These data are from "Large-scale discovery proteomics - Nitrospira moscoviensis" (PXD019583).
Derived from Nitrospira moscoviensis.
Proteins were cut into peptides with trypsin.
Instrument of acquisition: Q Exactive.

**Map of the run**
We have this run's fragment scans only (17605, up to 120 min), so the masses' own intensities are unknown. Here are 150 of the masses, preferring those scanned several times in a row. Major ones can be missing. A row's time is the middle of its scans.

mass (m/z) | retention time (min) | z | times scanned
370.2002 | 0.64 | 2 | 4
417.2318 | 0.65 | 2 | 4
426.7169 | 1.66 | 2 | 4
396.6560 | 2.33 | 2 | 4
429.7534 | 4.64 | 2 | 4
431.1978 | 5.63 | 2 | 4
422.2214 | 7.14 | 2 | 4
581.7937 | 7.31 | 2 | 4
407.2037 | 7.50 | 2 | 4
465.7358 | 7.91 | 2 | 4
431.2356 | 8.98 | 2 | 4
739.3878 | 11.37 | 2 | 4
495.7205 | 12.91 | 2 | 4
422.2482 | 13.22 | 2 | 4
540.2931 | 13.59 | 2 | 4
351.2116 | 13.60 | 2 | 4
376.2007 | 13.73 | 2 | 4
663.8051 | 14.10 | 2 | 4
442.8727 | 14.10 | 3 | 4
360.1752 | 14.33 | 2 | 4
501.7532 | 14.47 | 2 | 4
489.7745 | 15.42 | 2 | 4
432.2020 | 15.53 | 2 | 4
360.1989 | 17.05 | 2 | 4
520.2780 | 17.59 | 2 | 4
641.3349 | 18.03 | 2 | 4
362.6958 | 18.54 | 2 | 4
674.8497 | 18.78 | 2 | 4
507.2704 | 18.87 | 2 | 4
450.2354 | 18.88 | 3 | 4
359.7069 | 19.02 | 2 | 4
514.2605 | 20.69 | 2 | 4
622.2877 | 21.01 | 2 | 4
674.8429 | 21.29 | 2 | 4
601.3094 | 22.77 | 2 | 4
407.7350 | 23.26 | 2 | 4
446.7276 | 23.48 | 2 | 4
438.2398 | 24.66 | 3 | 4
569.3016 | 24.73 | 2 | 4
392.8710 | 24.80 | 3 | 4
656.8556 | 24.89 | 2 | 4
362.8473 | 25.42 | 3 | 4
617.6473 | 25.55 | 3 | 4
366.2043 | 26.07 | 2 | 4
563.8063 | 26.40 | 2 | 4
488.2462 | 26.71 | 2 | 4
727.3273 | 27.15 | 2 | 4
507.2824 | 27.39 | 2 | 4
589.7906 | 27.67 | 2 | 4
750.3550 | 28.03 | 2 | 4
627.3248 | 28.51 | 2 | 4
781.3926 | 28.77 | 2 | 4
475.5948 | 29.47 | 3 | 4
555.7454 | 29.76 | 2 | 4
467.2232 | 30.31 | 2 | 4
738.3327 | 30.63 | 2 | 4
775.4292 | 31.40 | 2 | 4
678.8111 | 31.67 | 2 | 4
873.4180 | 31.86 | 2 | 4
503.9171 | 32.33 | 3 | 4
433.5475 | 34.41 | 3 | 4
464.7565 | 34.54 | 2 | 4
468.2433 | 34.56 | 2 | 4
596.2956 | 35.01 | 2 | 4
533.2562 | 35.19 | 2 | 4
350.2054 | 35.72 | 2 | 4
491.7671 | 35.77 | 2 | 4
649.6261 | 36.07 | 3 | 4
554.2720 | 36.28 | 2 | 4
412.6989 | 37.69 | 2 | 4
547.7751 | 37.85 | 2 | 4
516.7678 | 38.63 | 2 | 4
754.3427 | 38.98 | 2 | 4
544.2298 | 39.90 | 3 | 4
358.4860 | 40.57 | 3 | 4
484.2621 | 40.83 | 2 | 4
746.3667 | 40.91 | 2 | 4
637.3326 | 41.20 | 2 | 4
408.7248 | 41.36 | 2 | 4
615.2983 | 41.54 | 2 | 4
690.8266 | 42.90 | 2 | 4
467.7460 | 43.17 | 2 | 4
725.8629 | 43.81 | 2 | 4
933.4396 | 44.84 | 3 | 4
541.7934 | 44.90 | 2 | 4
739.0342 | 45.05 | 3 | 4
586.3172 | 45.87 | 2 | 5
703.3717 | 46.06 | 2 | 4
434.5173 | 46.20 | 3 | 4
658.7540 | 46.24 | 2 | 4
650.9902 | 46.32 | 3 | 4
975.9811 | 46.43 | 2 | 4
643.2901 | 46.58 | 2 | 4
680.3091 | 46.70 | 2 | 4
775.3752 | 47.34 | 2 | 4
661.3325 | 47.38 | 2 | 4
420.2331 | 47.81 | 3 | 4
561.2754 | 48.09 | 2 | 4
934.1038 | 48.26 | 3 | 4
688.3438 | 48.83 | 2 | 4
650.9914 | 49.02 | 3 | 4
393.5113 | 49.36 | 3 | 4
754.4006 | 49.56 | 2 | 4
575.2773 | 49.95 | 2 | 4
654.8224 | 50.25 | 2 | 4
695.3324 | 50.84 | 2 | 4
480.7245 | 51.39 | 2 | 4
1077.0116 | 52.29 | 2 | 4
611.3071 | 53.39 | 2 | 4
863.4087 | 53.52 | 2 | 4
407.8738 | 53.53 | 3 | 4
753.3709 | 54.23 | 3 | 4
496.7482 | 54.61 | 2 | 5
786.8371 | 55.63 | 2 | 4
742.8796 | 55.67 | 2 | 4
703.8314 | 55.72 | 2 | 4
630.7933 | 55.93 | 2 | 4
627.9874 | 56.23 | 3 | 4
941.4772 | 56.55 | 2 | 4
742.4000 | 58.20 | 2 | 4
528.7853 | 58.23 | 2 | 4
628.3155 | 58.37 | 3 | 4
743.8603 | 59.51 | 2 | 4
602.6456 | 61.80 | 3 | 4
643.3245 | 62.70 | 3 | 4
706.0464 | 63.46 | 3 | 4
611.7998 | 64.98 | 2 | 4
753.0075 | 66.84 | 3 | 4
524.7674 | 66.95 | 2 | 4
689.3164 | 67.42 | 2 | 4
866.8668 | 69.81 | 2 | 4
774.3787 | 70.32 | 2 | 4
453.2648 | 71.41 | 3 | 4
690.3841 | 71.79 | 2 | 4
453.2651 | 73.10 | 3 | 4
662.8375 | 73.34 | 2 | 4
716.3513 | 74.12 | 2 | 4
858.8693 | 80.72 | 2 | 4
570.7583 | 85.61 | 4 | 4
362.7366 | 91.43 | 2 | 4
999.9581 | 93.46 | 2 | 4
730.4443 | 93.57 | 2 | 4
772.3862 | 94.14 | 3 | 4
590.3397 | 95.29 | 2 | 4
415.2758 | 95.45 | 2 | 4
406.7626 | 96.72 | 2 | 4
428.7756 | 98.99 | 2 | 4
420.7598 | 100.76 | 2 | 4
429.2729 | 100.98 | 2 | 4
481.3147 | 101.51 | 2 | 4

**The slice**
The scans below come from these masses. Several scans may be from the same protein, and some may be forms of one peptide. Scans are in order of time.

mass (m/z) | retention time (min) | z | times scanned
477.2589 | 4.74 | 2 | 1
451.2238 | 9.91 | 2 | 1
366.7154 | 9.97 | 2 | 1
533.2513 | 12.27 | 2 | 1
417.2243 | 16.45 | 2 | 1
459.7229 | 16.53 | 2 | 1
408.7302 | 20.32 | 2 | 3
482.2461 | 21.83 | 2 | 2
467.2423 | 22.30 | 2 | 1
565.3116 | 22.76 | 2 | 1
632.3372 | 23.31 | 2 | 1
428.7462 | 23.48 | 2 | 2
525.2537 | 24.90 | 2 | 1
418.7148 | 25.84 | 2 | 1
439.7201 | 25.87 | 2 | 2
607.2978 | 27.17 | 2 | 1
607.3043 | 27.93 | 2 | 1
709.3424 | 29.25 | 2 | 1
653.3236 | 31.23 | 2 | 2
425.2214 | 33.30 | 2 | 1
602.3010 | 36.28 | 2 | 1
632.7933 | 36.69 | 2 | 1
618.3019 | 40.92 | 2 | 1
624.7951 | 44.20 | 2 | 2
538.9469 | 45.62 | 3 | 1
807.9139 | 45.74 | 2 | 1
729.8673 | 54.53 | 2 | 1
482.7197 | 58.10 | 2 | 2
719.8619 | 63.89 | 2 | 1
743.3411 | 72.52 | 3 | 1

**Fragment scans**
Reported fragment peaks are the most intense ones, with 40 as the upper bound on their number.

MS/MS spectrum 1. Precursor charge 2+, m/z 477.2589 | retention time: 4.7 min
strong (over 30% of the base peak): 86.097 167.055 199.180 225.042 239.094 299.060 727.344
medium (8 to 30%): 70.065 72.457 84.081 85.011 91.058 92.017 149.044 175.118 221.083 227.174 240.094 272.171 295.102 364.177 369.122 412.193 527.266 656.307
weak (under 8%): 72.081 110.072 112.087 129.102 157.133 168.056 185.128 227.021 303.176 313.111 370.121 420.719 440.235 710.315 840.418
Interpreted peaks: 86.097 -> imm(L/I) | 110.072 -> imm(H) | 112.087 -> imm(R-NH3) | 157.133 -> int(LA-CO) | 175.118 -> y1 | 185.128 -> int(LA) | 199.180 -> a2 | 227.174 -> b2 | 303.176 -> y2 | 364.177 -> y6²⁺ | 420.719 -> y7²⁺ | 440.235 -> y3 | 527.266 -> y4 | 656.307 -> y5 | 710.315 -> y6-NH3 | 727.344 -> y6
Possible sequences:
- LLAESHQR - very strong

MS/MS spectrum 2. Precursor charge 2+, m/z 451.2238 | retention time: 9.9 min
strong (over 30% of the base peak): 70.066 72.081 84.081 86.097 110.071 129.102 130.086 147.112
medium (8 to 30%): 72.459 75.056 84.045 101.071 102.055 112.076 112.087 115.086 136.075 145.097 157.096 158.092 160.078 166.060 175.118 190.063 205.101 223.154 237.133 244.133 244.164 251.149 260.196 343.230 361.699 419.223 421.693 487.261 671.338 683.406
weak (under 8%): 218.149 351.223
Interpreted peaks: 84.045 -> imm(E-H2O) | 84.081 -> imm(K-NH3) | 86.097 -> imm(L/I) | 102.055 -> imm(E) | 110.071 -> imm(H) | 129.102 -> y1-H2O | 130.086 -> y1-NH3 | 147.112 -> y1 | 223.154 -> a2 | 251.149 -> b2 | 260.196 -> y2 | 419.223 -> parent-CH4SO²⁺
Possible sequences:
- HLDM(ox)ELK - strong

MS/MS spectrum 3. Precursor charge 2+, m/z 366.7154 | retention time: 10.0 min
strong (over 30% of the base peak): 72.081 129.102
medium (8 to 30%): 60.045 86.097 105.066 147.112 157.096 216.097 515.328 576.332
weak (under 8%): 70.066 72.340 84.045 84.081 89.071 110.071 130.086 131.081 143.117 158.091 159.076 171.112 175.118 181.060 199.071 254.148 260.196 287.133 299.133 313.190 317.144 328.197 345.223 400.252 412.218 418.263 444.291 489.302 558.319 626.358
Interpreted peaks: 60.045 -> imm(S) | 72.081 -> imm(V) | 84.081 -> imm(K-NH3) | 86.097 -> imm(L/I) | 129.102 -> a2 | 130.086 -> y1-NH3 | 131.081 -> int(SA-CO) | 147.112 -> y1 | 157.096 -> b2 | 159.076 -> int(SA) | 216.097 -> int(SAG) | 260.196 -> y2 | 317.144 -> int(SAGT) | 400.252 -> y4-H2O | 418.263 -> y4 | 489.302 -> y5 | 558.319 -> y6-H2O | 576.332 -> y6
Possible sequences:
- GVSAGTLK - very strong

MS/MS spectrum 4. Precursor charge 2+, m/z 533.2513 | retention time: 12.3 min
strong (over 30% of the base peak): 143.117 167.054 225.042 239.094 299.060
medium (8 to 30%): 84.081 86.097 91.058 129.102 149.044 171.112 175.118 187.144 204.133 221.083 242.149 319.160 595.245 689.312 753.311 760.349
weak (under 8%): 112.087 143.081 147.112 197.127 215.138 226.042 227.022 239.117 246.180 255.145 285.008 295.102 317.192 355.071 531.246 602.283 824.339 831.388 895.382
Interpreted peaks: 86.097 -> imm(L/I) | 112.087 -> imm(R-NH3) | 143.117 -> a2 | 171.112 -> b2 | 175.118 -> y1 | 242.149 -> b3 | 531.246 -> y5-CH4SO | 595.245 -> y5 | 602.283 -> y6-CH4SO | 689.312 -> y7-CH4SO | 753.311 -> y7 | 760.349 -> y8-CH4SO | 824.339 -> y8 | 831.388 -> y9-CH4SO | 895.382 -> y9
Possible sequences:
- GIAASASGM(ox)ER - very strong

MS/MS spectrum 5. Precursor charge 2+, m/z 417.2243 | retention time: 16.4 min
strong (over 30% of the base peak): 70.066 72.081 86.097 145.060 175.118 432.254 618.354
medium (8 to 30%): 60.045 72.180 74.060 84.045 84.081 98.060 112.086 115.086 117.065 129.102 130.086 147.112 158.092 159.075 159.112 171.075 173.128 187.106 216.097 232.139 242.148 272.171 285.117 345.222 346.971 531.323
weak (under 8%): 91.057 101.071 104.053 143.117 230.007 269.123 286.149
Interpreted peaks: 60.045 -> a1 | 72.081 -> imm(V) | 86.097 -> imm(L/I) | 112.086 -> imm(R-NH3) | 117.065 -> a2 | 145.060 -> b2 | 158.092 -> y1-NH3 | 159.075 -> int(AS) | 159.112 -> int(SV-CO) | 175.118 -> y1 | 187.106 -> int(SV) | 216.097 -> b3 | 232.139 -> y2 | 285.117 -> b4-H2O | 345.222 -> y3 | 432.254 -> y4 | 531.323 -> y5 | 618.354 -> y6
Possible sequences:
- SGASVSLGR - very strong

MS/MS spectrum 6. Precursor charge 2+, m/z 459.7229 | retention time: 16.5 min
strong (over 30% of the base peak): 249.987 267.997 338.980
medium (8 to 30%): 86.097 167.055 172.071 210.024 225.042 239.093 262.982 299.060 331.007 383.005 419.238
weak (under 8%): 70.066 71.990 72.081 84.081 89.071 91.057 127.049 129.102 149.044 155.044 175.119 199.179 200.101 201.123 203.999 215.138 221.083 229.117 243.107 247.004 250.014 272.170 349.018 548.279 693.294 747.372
Interpreted peaks: 70.066 -> imm(P) | 155.044 -> b2-NH3 | 172.071 -> b2 | 175.119 -> y1 | 243.107 -> b3 | 419.238 -> y3 | 548.279 -> y4 | 747.372 -> y6
Possible sequences:
- GNAQEPFR - strong

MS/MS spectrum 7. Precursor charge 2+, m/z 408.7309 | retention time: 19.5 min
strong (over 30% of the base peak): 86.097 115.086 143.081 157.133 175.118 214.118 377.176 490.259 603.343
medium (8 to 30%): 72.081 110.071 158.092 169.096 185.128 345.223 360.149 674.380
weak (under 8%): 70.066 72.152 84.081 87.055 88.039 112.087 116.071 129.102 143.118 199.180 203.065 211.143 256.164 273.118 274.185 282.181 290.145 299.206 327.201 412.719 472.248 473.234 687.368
Interpreted peaks: 86.097 -> imm(L/I) | 88.039 -> imm(D) | 112.087 -> imm(R-NH3) | 115.086 -> a2 | 143.081 -> b2 | 157.133 -> int(AL-CO) | 158.092 -> y1-NH3 | 175.118 -> y1 | 185.128 -> int(AL) | 203.065 -> int(SD) | 214.118 -> b3 | 256.164 -> int(AAL) | 273.118 -> y2-NH3 | 290.145 -> y2 | 299.206 -> a4 | 327.201 -> b4 | 360.149 -> y3-NH3 | 377.176 -> y3 | 472.248 -> y4-H2O | 473.234 -> y4-NH3 | 490.259 -> y4 | 603.343 -> y5 | 674.380 -> y6
Possible sequences:
- AAALLSDR - very strong

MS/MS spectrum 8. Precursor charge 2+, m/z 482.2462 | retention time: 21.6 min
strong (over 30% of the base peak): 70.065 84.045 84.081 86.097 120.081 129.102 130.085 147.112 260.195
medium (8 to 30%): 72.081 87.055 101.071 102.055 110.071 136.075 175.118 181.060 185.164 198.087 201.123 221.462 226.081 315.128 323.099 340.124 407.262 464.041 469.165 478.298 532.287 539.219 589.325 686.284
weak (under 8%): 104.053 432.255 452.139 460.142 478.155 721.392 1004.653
Interpreted peaks: 84.045 -> imm(E-H2O) | 84.081 -> imm(K-NH3) | 86.097 -> imm(L/I) | 87.055 -> imm(N) | 101.071 -> a1 | 102.055 -> imm(E) | 120.081 -> imm(F) | 129.102 -> y1-H2O | 130.085 -> y1-NH3 | 147.112 -> y1 | 226.081 -> b2-NH3 | 260.195 -> y2 | 315.128 -> int(NEA) | 340.124 -> b3-NH3 | 407.262 -> y3 | 469.165 -> b4-NH3 | 478.298 -> y4 | 539.219 -> b5-H2O | 589.325 -> y5-H2O | 686.284 -> b6-H2O | 721.392 -> y6
Possible sequences:
- QNNEAFLK - very strong

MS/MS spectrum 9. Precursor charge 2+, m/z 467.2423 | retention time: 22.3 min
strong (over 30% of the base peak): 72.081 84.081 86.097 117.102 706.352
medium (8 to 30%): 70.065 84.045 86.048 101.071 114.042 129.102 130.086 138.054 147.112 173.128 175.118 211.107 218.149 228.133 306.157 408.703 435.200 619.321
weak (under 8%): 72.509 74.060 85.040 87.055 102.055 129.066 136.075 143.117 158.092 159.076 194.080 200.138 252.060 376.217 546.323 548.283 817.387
Interpreted peaks: 72.081 -> imm(V) | 84.045 -> imm(E-H2O) | 86.097 -> imm(L/I) | 101.071 -> imm(Q) | 102.055 -> imm(E) | 158.092 -> y1-NH3 | 159.076 -> int(SA) | 175.118 -> y1 | 200.138 -> a2 | 211.107 -> b2-NH3 | 228.133 -> b2 | 306.157 -> y2 | 408.703 -> y7-H2O²⁺ | 435.200 -> y3 | 548.283 -> y4 | 619.321 -> y5 | 706.352 -> y6 | 817.387 -> y7-NH3
Possible sequences:
- VQSAIEMR - very strong

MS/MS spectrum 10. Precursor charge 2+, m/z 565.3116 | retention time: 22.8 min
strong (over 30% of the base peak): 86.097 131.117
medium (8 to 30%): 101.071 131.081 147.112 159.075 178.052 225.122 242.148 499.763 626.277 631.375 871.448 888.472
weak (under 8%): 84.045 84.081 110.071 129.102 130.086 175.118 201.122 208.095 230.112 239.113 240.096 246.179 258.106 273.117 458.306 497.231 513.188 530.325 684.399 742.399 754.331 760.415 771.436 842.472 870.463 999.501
Interpreted peaks: 84.045 -> imm(E-H2O) | 84.081 -> imm(K-NH3) | 86.097 -> imm(L/I) | 101.071 -> imm(Q) | 129.102 -> y1-H2O | 130.086 -> y1-NH3 | 131.081 -> int(TG-CO) | 147.112 -> y1 | 159.075 -> int(TG) | 225.122 -> b2-NH3 | 230.112 -> int(QE-CO) | 240.096 -> int(QE-H2O) | 242.148 -> b2 | 246.179 -> y2 | 258.106 -> int(QE) | 273.117 -> int(TGN) | 499.763 -> y9-H2O²⁺ | 530.325 -> y5 | 631.375 -> y6 | 742.399 -> y7-H2O | 754.331 -> b7-NH3 | 760.415 -> y7 | 870.463 -> y8-H2O | 871.448 -> y8-NH3 | 888.472 -> y8 | 999.501 -> y9-NH3
Possible sequences:
- LQQETGNLVK - very strong

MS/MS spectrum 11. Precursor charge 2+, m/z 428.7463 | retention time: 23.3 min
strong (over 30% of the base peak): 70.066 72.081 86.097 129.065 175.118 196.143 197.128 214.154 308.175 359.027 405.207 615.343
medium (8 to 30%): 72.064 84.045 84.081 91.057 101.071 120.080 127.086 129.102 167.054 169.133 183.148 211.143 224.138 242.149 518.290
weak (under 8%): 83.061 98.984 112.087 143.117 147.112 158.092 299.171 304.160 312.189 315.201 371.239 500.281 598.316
Interpreted peaks: 70.066 -> imm(P) | 84.045 -> imm(E-H2O) | 86.097 -> imm(L/I) | 101.071 -> a1 | 112.087 -> imm(R-NH3) | 158.092 -> y1-NH3 | 175.118 -> y1 | 183.148 -> int(IP-CO) | 211.143 -> int(IP) | 214.154 -> a2 | 224.138 -> b2-H2O | 242.149 -> b2 | 299.171 -> y5-H2O²⁺ | 304.160 -> y2 | 308.175 -> y5²⁺ | 312.189 -> int(PLT) | 405.207 -> y3 | 500.281 -> y4-H2O | 518.290 -> y4 | 598.316 -> y5-NH3 | 615.343 -> y5
Possible sequences:
- QIPLTER - very strong

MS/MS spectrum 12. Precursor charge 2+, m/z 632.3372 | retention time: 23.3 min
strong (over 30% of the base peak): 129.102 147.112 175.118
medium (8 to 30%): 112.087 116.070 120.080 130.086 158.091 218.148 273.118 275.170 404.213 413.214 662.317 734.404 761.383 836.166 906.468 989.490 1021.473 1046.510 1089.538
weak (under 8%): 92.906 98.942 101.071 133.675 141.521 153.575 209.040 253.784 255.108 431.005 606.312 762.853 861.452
Interpreted peaks: 112.087 -> imm(R-NH3) | 120.080 -> imm(F) | 129.102 -> y1-H2O | 130.086 -> y1-NH3 | 147.112 -> y1 | 218.148 -> y2 | 275.170 -> y3 | 404.213 -> y4 | 662.317 -> b6 | 761.383 -> b7 | 989.490 -> b9 | 1046.510 -> b10
Possible sequences:
- TREGAFVVEGAK - very strong

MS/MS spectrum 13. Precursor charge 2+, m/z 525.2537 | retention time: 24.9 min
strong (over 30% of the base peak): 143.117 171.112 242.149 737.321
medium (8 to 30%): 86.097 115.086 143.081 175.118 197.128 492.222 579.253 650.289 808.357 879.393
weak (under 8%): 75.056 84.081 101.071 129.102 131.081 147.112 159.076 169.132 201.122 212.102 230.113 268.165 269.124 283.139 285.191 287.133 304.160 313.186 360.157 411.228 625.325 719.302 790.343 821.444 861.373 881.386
Against scan 4, this peptide measures about 16.00 Da lighter. The peaks in common include scan 4's b2, b3 and y1. Shifted by that mass: scan 4's y5 to 579.253, y7 to 737.321, y8 to 808.357, y9 to 879.393.
Interpreted peaks: 86.097 -> imm(L/I) | 115.086 -> int(AA-CO) | 131.081 -> int(AS-CO) | 143.081 -> int(AA) | 143.117 -> a2 | 159.076 -> int(AS) | 171.112 -> b2 | 175.118 -> y1 | 212.102 -> int(AAS-H2O) | 230.113 -> int(AAS) | 242.149 -> b3 | 285.191 -> a4 | 287.133 -> y2-NH3 | 304.160 -> y2 | 313.186 -> b4 | 360.157 -> y7-H2O²⁺ | 492.222 -> y4 | 579.253 -> y5 | 650.289 -> y6 | 737.321 -> y7 | 790.343 -> y8-H2O | 808.357 -> y8 | 879.393 -> y9
Possible sequences:
- GIAASASGMER - very strong

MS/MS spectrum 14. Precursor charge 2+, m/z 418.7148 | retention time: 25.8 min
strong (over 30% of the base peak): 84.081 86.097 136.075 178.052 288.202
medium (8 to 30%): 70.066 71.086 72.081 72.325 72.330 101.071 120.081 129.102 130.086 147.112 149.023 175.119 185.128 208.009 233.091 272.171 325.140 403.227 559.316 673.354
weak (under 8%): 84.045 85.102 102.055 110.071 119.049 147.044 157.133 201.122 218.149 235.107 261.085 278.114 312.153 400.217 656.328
Interpreted peaks: 72.081 -> imm(V) | 86.097 -> imm(L/I) | 136.075 -> imm(Y) | 175.119 -> y1 | 261.085 -> b2-NH3 | 278.114 -> b2 | 288.202 -> y2 | 403.227 -> y3 | 559.316 -> y5 | 656.328 -> y6-NH3 | 673.354 -> y6
Possible sequences:
- YNGVDLR - very strong

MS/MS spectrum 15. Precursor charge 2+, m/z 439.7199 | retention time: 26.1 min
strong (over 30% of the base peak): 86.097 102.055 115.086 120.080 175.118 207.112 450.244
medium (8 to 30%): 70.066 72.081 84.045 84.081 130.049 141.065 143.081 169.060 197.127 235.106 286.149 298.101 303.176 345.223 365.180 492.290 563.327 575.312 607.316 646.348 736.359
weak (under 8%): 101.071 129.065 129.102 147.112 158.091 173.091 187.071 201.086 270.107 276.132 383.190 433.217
Interpreted peaks: 84.045 -> imm(E-H2O) | 86.097 -> imm(L/I) | 101.071 -> imm(Q) | 102.055 -> a1 | 120.080 -> imm(F) | 158.091 -> y1-NH3 | 169.060 -> b2-H2O | 175.118 -> y1 | 187.071 -> b2 | 276.132 -> int(FQ) | 286.149 -> y2-NH3 | 298.101 -> b3-H2O | 303.176 -> y2 | 433.217 -> y3-NH3 | 450.244 -> y3 | 563.327 -> y4
Possible sequences:
- EGEIFQR - very strong
Probable co-eluting peptide: AAEDFAVR, 2+, precursor 439.72. Ions: 143.081 -> b2 | 345.223 -> y3 | 492.290 -> y4 | 607.316 -> y5 | 736.359 -> y6

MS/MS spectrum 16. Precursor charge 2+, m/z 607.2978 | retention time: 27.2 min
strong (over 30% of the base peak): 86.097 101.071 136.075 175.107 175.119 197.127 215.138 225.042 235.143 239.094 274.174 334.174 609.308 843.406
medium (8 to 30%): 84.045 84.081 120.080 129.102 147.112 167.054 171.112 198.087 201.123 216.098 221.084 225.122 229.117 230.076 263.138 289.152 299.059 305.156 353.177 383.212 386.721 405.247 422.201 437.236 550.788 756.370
Interpreted peaks: 84.045 -> imm(E-H2O) | 86.097 -> imm(L/I) | 101.071 -> imm(Q) | 120.080 -> imm(F) | 175.119 -> y1 | 215.138 -> a2 | 225.122 -> b2-H2O | 305.156 -> y5²⁺ | 353.177 -> b3-H2O | 383.212 -> y3 | 422.201 -> y7²⁺ | 609.308 -> y5 | 756.370 -> y6 | 843.406 -> y7
Possible sequences:
- ELQSFPEAHR - very strong

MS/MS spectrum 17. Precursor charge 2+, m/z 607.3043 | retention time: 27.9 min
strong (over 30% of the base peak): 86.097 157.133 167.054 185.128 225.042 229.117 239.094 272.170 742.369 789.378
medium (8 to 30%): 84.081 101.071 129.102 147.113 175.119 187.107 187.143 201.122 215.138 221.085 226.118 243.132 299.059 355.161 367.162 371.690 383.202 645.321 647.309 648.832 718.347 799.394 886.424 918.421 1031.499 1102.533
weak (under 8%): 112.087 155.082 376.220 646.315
Interpreted peaks: 84.081 -> imm(K-NH3) | 86.097 -> imm(L/I) | 101.071 -> imm(Q) | 129.102 -> y1-H2O | 147.113 -> y1 | 201.122 -> a2 | 229.117 -> b2 | 367.162 -> int(PPGD) | 371.690 -> y7²⁺ | 376.220 -> y3 | 645.321 -> y6 | 742.369 -> y7 | 799.394 -> y8 | 886.424 -> y9
Possible sequences:
- LDVSGPPGDQTK - very strong

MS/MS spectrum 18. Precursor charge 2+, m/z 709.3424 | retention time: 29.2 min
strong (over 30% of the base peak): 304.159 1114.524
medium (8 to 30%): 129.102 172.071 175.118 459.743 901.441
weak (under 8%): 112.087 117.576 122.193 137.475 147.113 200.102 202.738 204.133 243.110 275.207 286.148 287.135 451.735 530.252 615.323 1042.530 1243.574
Relative to scan 6, the neutral mass is about 499.24 Da heavier. Shared peaks include scan 6's b2, b3 and y1.
Interpreted peaks: 112.087 -> imm(R-NH3) | 172.071 -> b2 | 175.118 -> y1 | 200.102 -> int(AQ) | 243.110 -> b3 | 286.148 -> y2-H2O | 287.135 -> y2-NH3 | 304.159 -> y2 | 459.743 -> y7²⁺ | 615.323 -> int(PFRVD) | 901.441 -> y7-NH3 | 1114.524 -> b10 | 1243.574 -> b11
Possible sequences:
- GNAQEPFRVDER - strong

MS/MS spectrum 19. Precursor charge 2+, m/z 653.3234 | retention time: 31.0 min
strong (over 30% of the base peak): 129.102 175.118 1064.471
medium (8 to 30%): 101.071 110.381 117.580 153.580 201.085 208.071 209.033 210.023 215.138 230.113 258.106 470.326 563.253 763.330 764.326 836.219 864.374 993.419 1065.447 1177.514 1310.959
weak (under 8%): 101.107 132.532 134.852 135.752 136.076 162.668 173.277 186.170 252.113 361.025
Interpreted peaks: 101.107 -> a1 | 175.118 -> y1 | 563.253 -> y5 | 763.330 -> y7 | 864.374 -> y8 | 993.419 -> y9
Possible sequences:
- KLAETAEAMADR - very strong

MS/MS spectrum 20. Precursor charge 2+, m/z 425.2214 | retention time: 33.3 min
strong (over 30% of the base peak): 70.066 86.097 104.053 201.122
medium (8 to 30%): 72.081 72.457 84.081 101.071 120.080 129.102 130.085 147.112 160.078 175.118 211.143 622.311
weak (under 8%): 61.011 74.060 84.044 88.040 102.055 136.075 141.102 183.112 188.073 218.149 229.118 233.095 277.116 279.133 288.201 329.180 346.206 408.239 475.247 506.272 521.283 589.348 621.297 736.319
Interpreted peaks: 84.044 -> imm(E-H2O) | 84.081 -> imm(K-NH3) | 86.097 -> imm(L/I) | 102.055 -> imm(E) | 104.053 -> imm(M) | 129.102 -> y1-H2O | 130.085 -> y1-NH3 | 147.112 -> y1 | 233.095 -> a2 | 589.348 -> y5
Possible sequences:
- MEELSLK - very weak

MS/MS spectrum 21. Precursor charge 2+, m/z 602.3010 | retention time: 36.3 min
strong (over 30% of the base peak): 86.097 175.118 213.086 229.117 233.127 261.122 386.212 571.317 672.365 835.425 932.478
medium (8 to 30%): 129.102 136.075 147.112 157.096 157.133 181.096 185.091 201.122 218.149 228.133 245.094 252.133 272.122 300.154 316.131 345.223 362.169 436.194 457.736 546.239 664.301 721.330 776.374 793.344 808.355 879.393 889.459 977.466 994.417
Interpreted peaks: 129.102 -> a2 | 136.075 -> imm(Y) | 157.096 -> b2 | 175.118 -> y1 | 272.122 -> b3 | 345.223 -> y3 | 362.169 -> int(PYT) | 457.736 -> y8-H2O²⁺ | 571.317 -> y5 | 672.365 -> y6 | 835.425 -> y7 | 932.478 -> y8
Possible sequences:
- VGDPYTPEAVR - very strong
Probable co-eluting peptide: VEAIEYDPNR, 2+, precursor 603.29. Ions: 229.117 -> b2 | 300.154 -> b3 | 386.212 -> y3 | 664.301 -> y5 | 793.344 -> y6 | 977.466 -> y8

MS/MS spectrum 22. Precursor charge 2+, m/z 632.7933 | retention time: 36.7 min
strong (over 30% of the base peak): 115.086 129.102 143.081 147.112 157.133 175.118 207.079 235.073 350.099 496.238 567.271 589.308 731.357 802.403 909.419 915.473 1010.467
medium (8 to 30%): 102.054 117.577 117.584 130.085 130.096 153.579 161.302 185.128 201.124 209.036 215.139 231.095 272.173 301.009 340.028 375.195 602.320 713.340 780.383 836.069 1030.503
Interpreted peaks: 102.054 -> imm(E) | 157.133 -> int(LA-CO) | 175.118 -> y1 | 185.128 -> int(LA) | 207.079 -> a2 | 235.073 -> b2 | 350.099 -> b3 | 375.195 -> y3 | 602.320 -> y5 | 731.357 -> y6 | 802.403 -> y7 | 915.473 -> y8 | 1030.503 -> y9
Possible sequences:
- M(ox)SDLAENIAER - very strong
Probable co-eluting peptide: AALTENVAYGEK, 2+, precursor 633.32. Ions: 143.081 -> b2 | 147.112 -> y1 | 496.238 -> y4 | 567.271 -> y5 | 780.383 -> y7 | 909.419 -> y8 | 1010.467 -> y9

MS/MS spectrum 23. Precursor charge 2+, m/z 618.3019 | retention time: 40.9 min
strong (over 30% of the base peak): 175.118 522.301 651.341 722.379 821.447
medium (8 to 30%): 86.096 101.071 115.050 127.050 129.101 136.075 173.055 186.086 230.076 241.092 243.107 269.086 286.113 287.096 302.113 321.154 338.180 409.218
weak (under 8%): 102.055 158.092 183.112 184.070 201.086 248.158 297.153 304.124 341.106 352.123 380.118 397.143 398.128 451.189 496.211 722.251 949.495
Interpreted peaks: 86.096 -> imm(L/I) | 101.071 -> imm(Q) | 102.055 -> imm(E) | 115.050 -> int(GG) | 136.075 -> imm(Y) | 158.092 -> y1-NH3 | 173.055 -> b2 | 175.118 -> y1 | 186.086 -> int(GQ) | 201.086 -> int(AE) | 230.076 -> b3 | 243.107 -> int(GGQ) | 269.086 -> b4-H2O | 287.096 -> b4 | 321.154 -> y2-NH3 | 338.180 -> y2 | 397.143 -> b5-H2O | 398.128 -> b5-NH3 | 409.218 -> y3 | 496.211 -> b6-H2O | 522.301 -> y4 | 651.341 -> y5 | 722.379 -> y6 | 821.447 -> y7
Possible sequences:
- GDGGQVAELAYR - very strong

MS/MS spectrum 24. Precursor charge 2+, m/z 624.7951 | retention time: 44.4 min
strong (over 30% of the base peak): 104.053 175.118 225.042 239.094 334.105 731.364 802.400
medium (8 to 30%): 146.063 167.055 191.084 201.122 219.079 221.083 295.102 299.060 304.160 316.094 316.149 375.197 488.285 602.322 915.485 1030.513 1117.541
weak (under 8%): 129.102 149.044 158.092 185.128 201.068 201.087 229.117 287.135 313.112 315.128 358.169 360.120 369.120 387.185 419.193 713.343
Against scan 22, this peptide measures about 16.00 Da lighter. The peaks in common include scan 22's y1, y3, y5, y6, y7, y8 and y9. Moved by the same mass: scan 22's b2 to 219.079, b3 to 334.105.
Interpreted peaks: 104.053 -> imm(M) | 158.092 -> y1-NH3 | 175.118 -> y1 | 185.128 -> int(LA) | 191.084 -> a2 | 201.068 -> b2-H2O | 201.087 -> int(AE) | 201.122 -> int(DL-CO) | 219.079 -> b2 | 229.117 -> int(DL) | 287.135 -> y2-NH3 | 304.160 -> y2 | 315.128 -> int(AEN) | 316.094 -> b3-H2O | 316.149 -> int(SDL) | 334.105 -> b3 | 358.169 -> y3-NH3 | 375.197 -> y3 | 387.185 -> int(SDLA) | 488.285 -> y4 | 602.322 -> y5 | 731.364 -> y6 | 802.400 -> y7 | 915.485 -> y8 | 1030.513 -> y9 | 1117.541 -> y10
Possible sequences:
- MSDLAENIAER - very strong

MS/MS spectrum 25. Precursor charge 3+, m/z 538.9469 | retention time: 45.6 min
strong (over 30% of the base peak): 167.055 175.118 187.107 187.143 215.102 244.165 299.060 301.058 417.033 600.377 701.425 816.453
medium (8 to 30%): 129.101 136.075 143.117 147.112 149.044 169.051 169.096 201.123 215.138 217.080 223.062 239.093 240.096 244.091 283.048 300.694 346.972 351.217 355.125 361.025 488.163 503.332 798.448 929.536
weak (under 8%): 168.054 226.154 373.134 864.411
Interpreted peaks: 175.118 -> y1 | 187.107 -> a2 | 215.102 -> b2 | 300.694 -> y5²⁺ | 351.217 -> y6²⁺ | 355.125 -> int(DEQ-H2O) | 373.134 -> int(DEQ) | 488.163 -> int(DEQD) | 503.332 -> y4 | 600.377 -> y5 | 701.425 -> y6 | 798.448 -> y7-H2O | 816.453 -> y7 | 929.536 -> y8
Possible sequences:
- VDEQDVIDTPSLKR - very strong

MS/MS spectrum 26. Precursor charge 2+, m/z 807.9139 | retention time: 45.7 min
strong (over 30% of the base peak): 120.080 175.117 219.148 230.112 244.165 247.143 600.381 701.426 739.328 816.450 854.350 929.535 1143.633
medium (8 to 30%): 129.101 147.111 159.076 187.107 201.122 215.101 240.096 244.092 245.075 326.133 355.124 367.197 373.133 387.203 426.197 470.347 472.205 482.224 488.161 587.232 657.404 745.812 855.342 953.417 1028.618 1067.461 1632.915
Same neutral mass as scan 25, at another charge and at about the same time. Shared peaks include scan 25's b2, y1, y5, y6, y7 and y8.
Interpreted peaks: 175.117 -> y1 | 187.107 -> a2 | 215.101 -> b2 | 326.133 -> b3-H2O | 355.124 -> int(DEQ-H2O) | 373.133 -> int(DEQ) | 472.205 -> b4 | 488.161 -> int(DEQD) | 587.232 -> b5 | 600.381 -> y5 | 701.426 -> y6 | 816.450 -> y7 | 929.535 -> y8 | 1028.618 -> y9 | 1143.633 -> y10
Possible sequences:
- VDEQDVIDTPSLKR - very strong
Probable co-eluting peptide: FVTGAANVDGAEDGYK, 2+, precursor 807.37. Ions: 147.111 -> y1 | 247.143 -> b2 | 367.197 -> y3 | 482.224 -> y4 | 854.350 -> y8 | 953.417 -> y9 | 1067.461 -> y10

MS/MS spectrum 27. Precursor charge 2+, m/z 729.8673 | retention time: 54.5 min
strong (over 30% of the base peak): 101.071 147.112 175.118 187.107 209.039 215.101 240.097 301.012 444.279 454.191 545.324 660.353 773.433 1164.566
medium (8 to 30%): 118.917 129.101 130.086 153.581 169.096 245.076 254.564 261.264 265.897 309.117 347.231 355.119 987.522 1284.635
Compared with scan 26, this peptide measures about 156.09 Da lighter. Recurring here: that scan's b2. Moved by the same mass: that scan's y5 to 444.279 (y4 here), y6 to 545.324 (y5 here), y7 to 660.353 (y6 here), y8 to 773.433 (y7 here), y10 to 987.522 (y9 here).
Interpreted peaks: 101.071 -> imm(Q) | 129.101 -> y1-H2O | 130.086 -> y1-NH3 | 147.112 -> y1 | 187.107 -> a2 | 215.101 -> b2 | 245.076 -> int(DE) | 347.231 -> y3 | 444.279 -> y4 | 454.191 -> b4-H2O | 545.324 -> y5 | 660.353 -> y6 | 773.433 -> y7 | 987.522 -> y9
Possible sequences:
- VDEQDVIDTPSLK - very strong

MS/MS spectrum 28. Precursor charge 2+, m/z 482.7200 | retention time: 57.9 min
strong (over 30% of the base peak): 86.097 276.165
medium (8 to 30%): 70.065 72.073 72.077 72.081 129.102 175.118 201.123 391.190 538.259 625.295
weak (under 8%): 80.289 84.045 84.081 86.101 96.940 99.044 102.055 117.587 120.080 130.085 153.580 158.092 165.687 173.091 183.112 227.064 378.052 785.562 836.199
Interpreted peaks: 84.045 -> a1 | 86.097 -> imm(L/I) | 120.080 -> imm(F) | 158.092 -> y1-NH3 | 175.118 -> y1 | 183.112 -> int(LS-H2O) | 201.123 -> int(LS) | 227.064 -> b2 | 276.165 -> y2 | 391.190 -> y3 | 538.259 -> y4 | 625.295 -> y5
Possible sequences:
- (pyro)-QDLSFDTR - very strong

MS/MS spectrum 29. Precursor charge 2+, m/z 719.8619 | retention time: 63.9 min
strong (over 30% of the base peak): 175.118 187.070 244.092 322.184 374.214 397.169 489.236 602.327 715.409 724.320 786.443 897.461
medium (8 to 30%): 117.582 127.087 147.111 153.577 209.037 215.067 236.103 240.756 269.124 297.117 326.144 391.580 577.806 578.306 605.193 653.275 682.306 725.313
Interpreted peaks: 175.118 -> y1 | 187.070 -> int(AD) | 244.092 -> int(DQ) | 374.214 -> y3 | 397.169 -> b4 | 489.236 -> y4 | 602.327 -> y5 | 715.409 -> y6 | 724.320 -> b7 | 786.443 -> y7 | 897.461 -> y8-NH3
Possible sequences:
- (pyro)-QVADQQALLDQAR - very strong

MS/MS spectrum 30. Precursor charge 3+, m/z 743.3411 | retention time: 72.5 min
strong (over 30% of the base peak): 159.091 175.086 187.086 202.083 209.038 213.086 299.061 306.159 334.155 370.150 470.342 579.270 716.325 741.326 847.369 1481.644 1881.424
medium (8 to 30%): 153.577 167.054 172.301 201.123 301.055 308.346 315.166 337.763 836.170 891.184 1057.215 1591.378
Interpreted peaks: 159.091 -> imm(W) | 306.159 -> a2 | 315.166 -> int(NSL) | 334.155 -> b2 | 579.270 -> y5 | 716.325 -> y6 | 741.326 -> y14²⁺ | 847.369 -> y7 | 1481.644 -> y14
Possible sequences:
- FWNSLVFGASSNAMHSESTR - strong

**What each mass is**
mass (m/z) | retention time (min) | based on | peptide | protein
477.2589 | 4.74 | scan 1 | LLAESHQR | Putative DNA recombination protein RmuC (A0A0K2G795)
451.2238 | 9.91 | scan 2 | HLDM(ox)ELK | phoU
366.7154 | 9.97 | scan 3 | GVSAGTLK | Uncharacterized protein (A0A0K2GDC5)
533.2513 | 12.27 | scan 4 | GIAASASGM(ox)ER | pyrH
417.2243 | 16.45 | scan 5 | SGASVSLGR | Outer membrane protein assembly factor BamA (A0A0K2GH52)
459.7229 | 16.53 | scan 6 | GNAQEPFR | pheS
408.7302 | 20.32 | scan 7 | AAALLSDR | Uncharacterized protein (A0A0K2GDC5)
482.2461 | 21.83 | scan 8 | QNNEAFLK | Putative DNA recombination protein RmuC (A0A0K2G795)
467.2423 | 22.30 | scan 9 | VQSAIEMR | pyrH
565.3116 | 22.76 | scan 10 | LQQETGNLVK | Putative DNA recombination protein RmuC (A0A0K2G795)
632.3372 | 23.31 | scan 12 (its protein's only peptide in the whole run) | TREGAFVVEGAK | Putative 23S rRNA methyltransferase RlmB (A0A0K2GFD9) (rests on one peptide)
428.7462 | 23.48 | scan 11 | QIPLTER | Outer membrane protein assembly factor BamA (A0A0K2GH52)
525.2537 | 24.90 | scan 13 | GIAASASGMER | pyrH
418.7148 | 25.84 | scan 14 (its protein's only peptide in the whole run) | YNGVDLR | Putative ABC-type transport system, ATPase and permease component (A0A0K2GIB1) (rests on one peptide)
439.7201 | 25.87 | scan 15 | EGEIFQR | Outer membrane protein assembly factor BamA (A0A0K2GH52)
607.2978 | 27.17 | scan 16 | ELQSFPEAHR | pheS
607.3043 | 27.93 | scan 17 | LDVSGPPGDQTK | Outer membrane lipoprotein-sorting protein (A0A0K2GAB4)
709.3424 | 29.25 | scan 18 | GNAQEPFRVDER | pheS
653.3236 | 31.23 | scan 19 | KLAETAEAMADR | Uncharacterized protein (A0A0K2GDC5)
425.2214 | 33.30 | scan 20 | MEELSLK (only a guess) | Putative DNA recombination protein RmuC (A0A0K2G795), if the peptide is right
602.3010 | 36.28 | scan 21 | VGDPYTPEAVR | Outer membrane protein assembly factor BamA (A0A0K2GH52)
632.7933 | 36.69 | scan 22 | M(ox)SDLAENIAER | phoU
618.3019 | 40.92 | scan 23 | GDGGQVAELAYR | glgX
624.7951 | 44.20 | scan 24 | MSDLAENIAER | phoU
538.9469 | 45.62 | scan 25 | VDEQDVIDTPSLKR | Outer membrane protein assembly factor BamA (A0A0K2GH52)
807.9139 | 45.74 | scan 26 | VDEQDVIDTPSLKR | Outer membrane protein assembly factor BamA (A0A0K2GH52)
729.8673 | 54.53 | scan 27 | VDEQDVIDTPSLK | Outer membrane protein assembly factor BamA (A0A0K2GH52)
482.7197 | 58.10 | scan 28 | (pyro)-QDLSFDTR | glgX
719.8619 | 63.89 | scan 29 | (pyro)-QVADQQALLDQAR | Putative DNA recombination protein RmuC (A0A0K2G795)
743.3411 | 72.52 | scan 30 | FWNSLVFGASSNAMHSESTR | Uncharacterized protein (A0A0K2GDC5)

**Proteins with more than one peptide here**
- Scans 1, 8, 10 and 29: 4 peptides of Putative DNA recombination protein RmuC (NITMOv2_0415, A0A0K2G795). These scans cover residues 95-107, 124-131 and 193-210 of its 465 residues. Scan 20 may belong here too.
- Scans 2, 22 and 24: 2 peptides of Phosphate-specific transport system accessory protein PhoU (phoU, A0A0K2GJG8). These scans cover residues 4-10 and 93-103 of its 230 residues.
- Scans 3, 7, 19 and 30: 4 peptides of Uncharacterized protein (NITMOv2_2530, A0A0K2GDC5). These scans cover residues 102-129 and 299-318 of its 394 residues.
- Scans 4, 9 and 13: 2 peptides of Uridylate kinase (pyrH, A0A0K2GB29). These scans cover residues 60-70 and 101-108 of its 241 residues.
- Scans 5, 11, 15, 21, 25, 26 and 27: 6 peptides of Outer membrane protein assembly factor BamA (NITMOv2_3540, A0A0K2GH52). These scans cover residues 68-78, 321-327, 400-413, 531-539 and 658-664 of its 780 residues.
- Scans 6, 16 and 18: 3 peptides of Phenylalanine--tRNA ligase alpha subunit (pheS, A0A0K2G826). These scans cover residues 166-175 and 186-197 of its 521 residues.
- Scans 23 and 28: 2 peptides of Glycogen operon protein GlgX-like protein (glgX, A0A0K2GH55). These scans cover residues 127-134 and 425-436 of its 715 residues.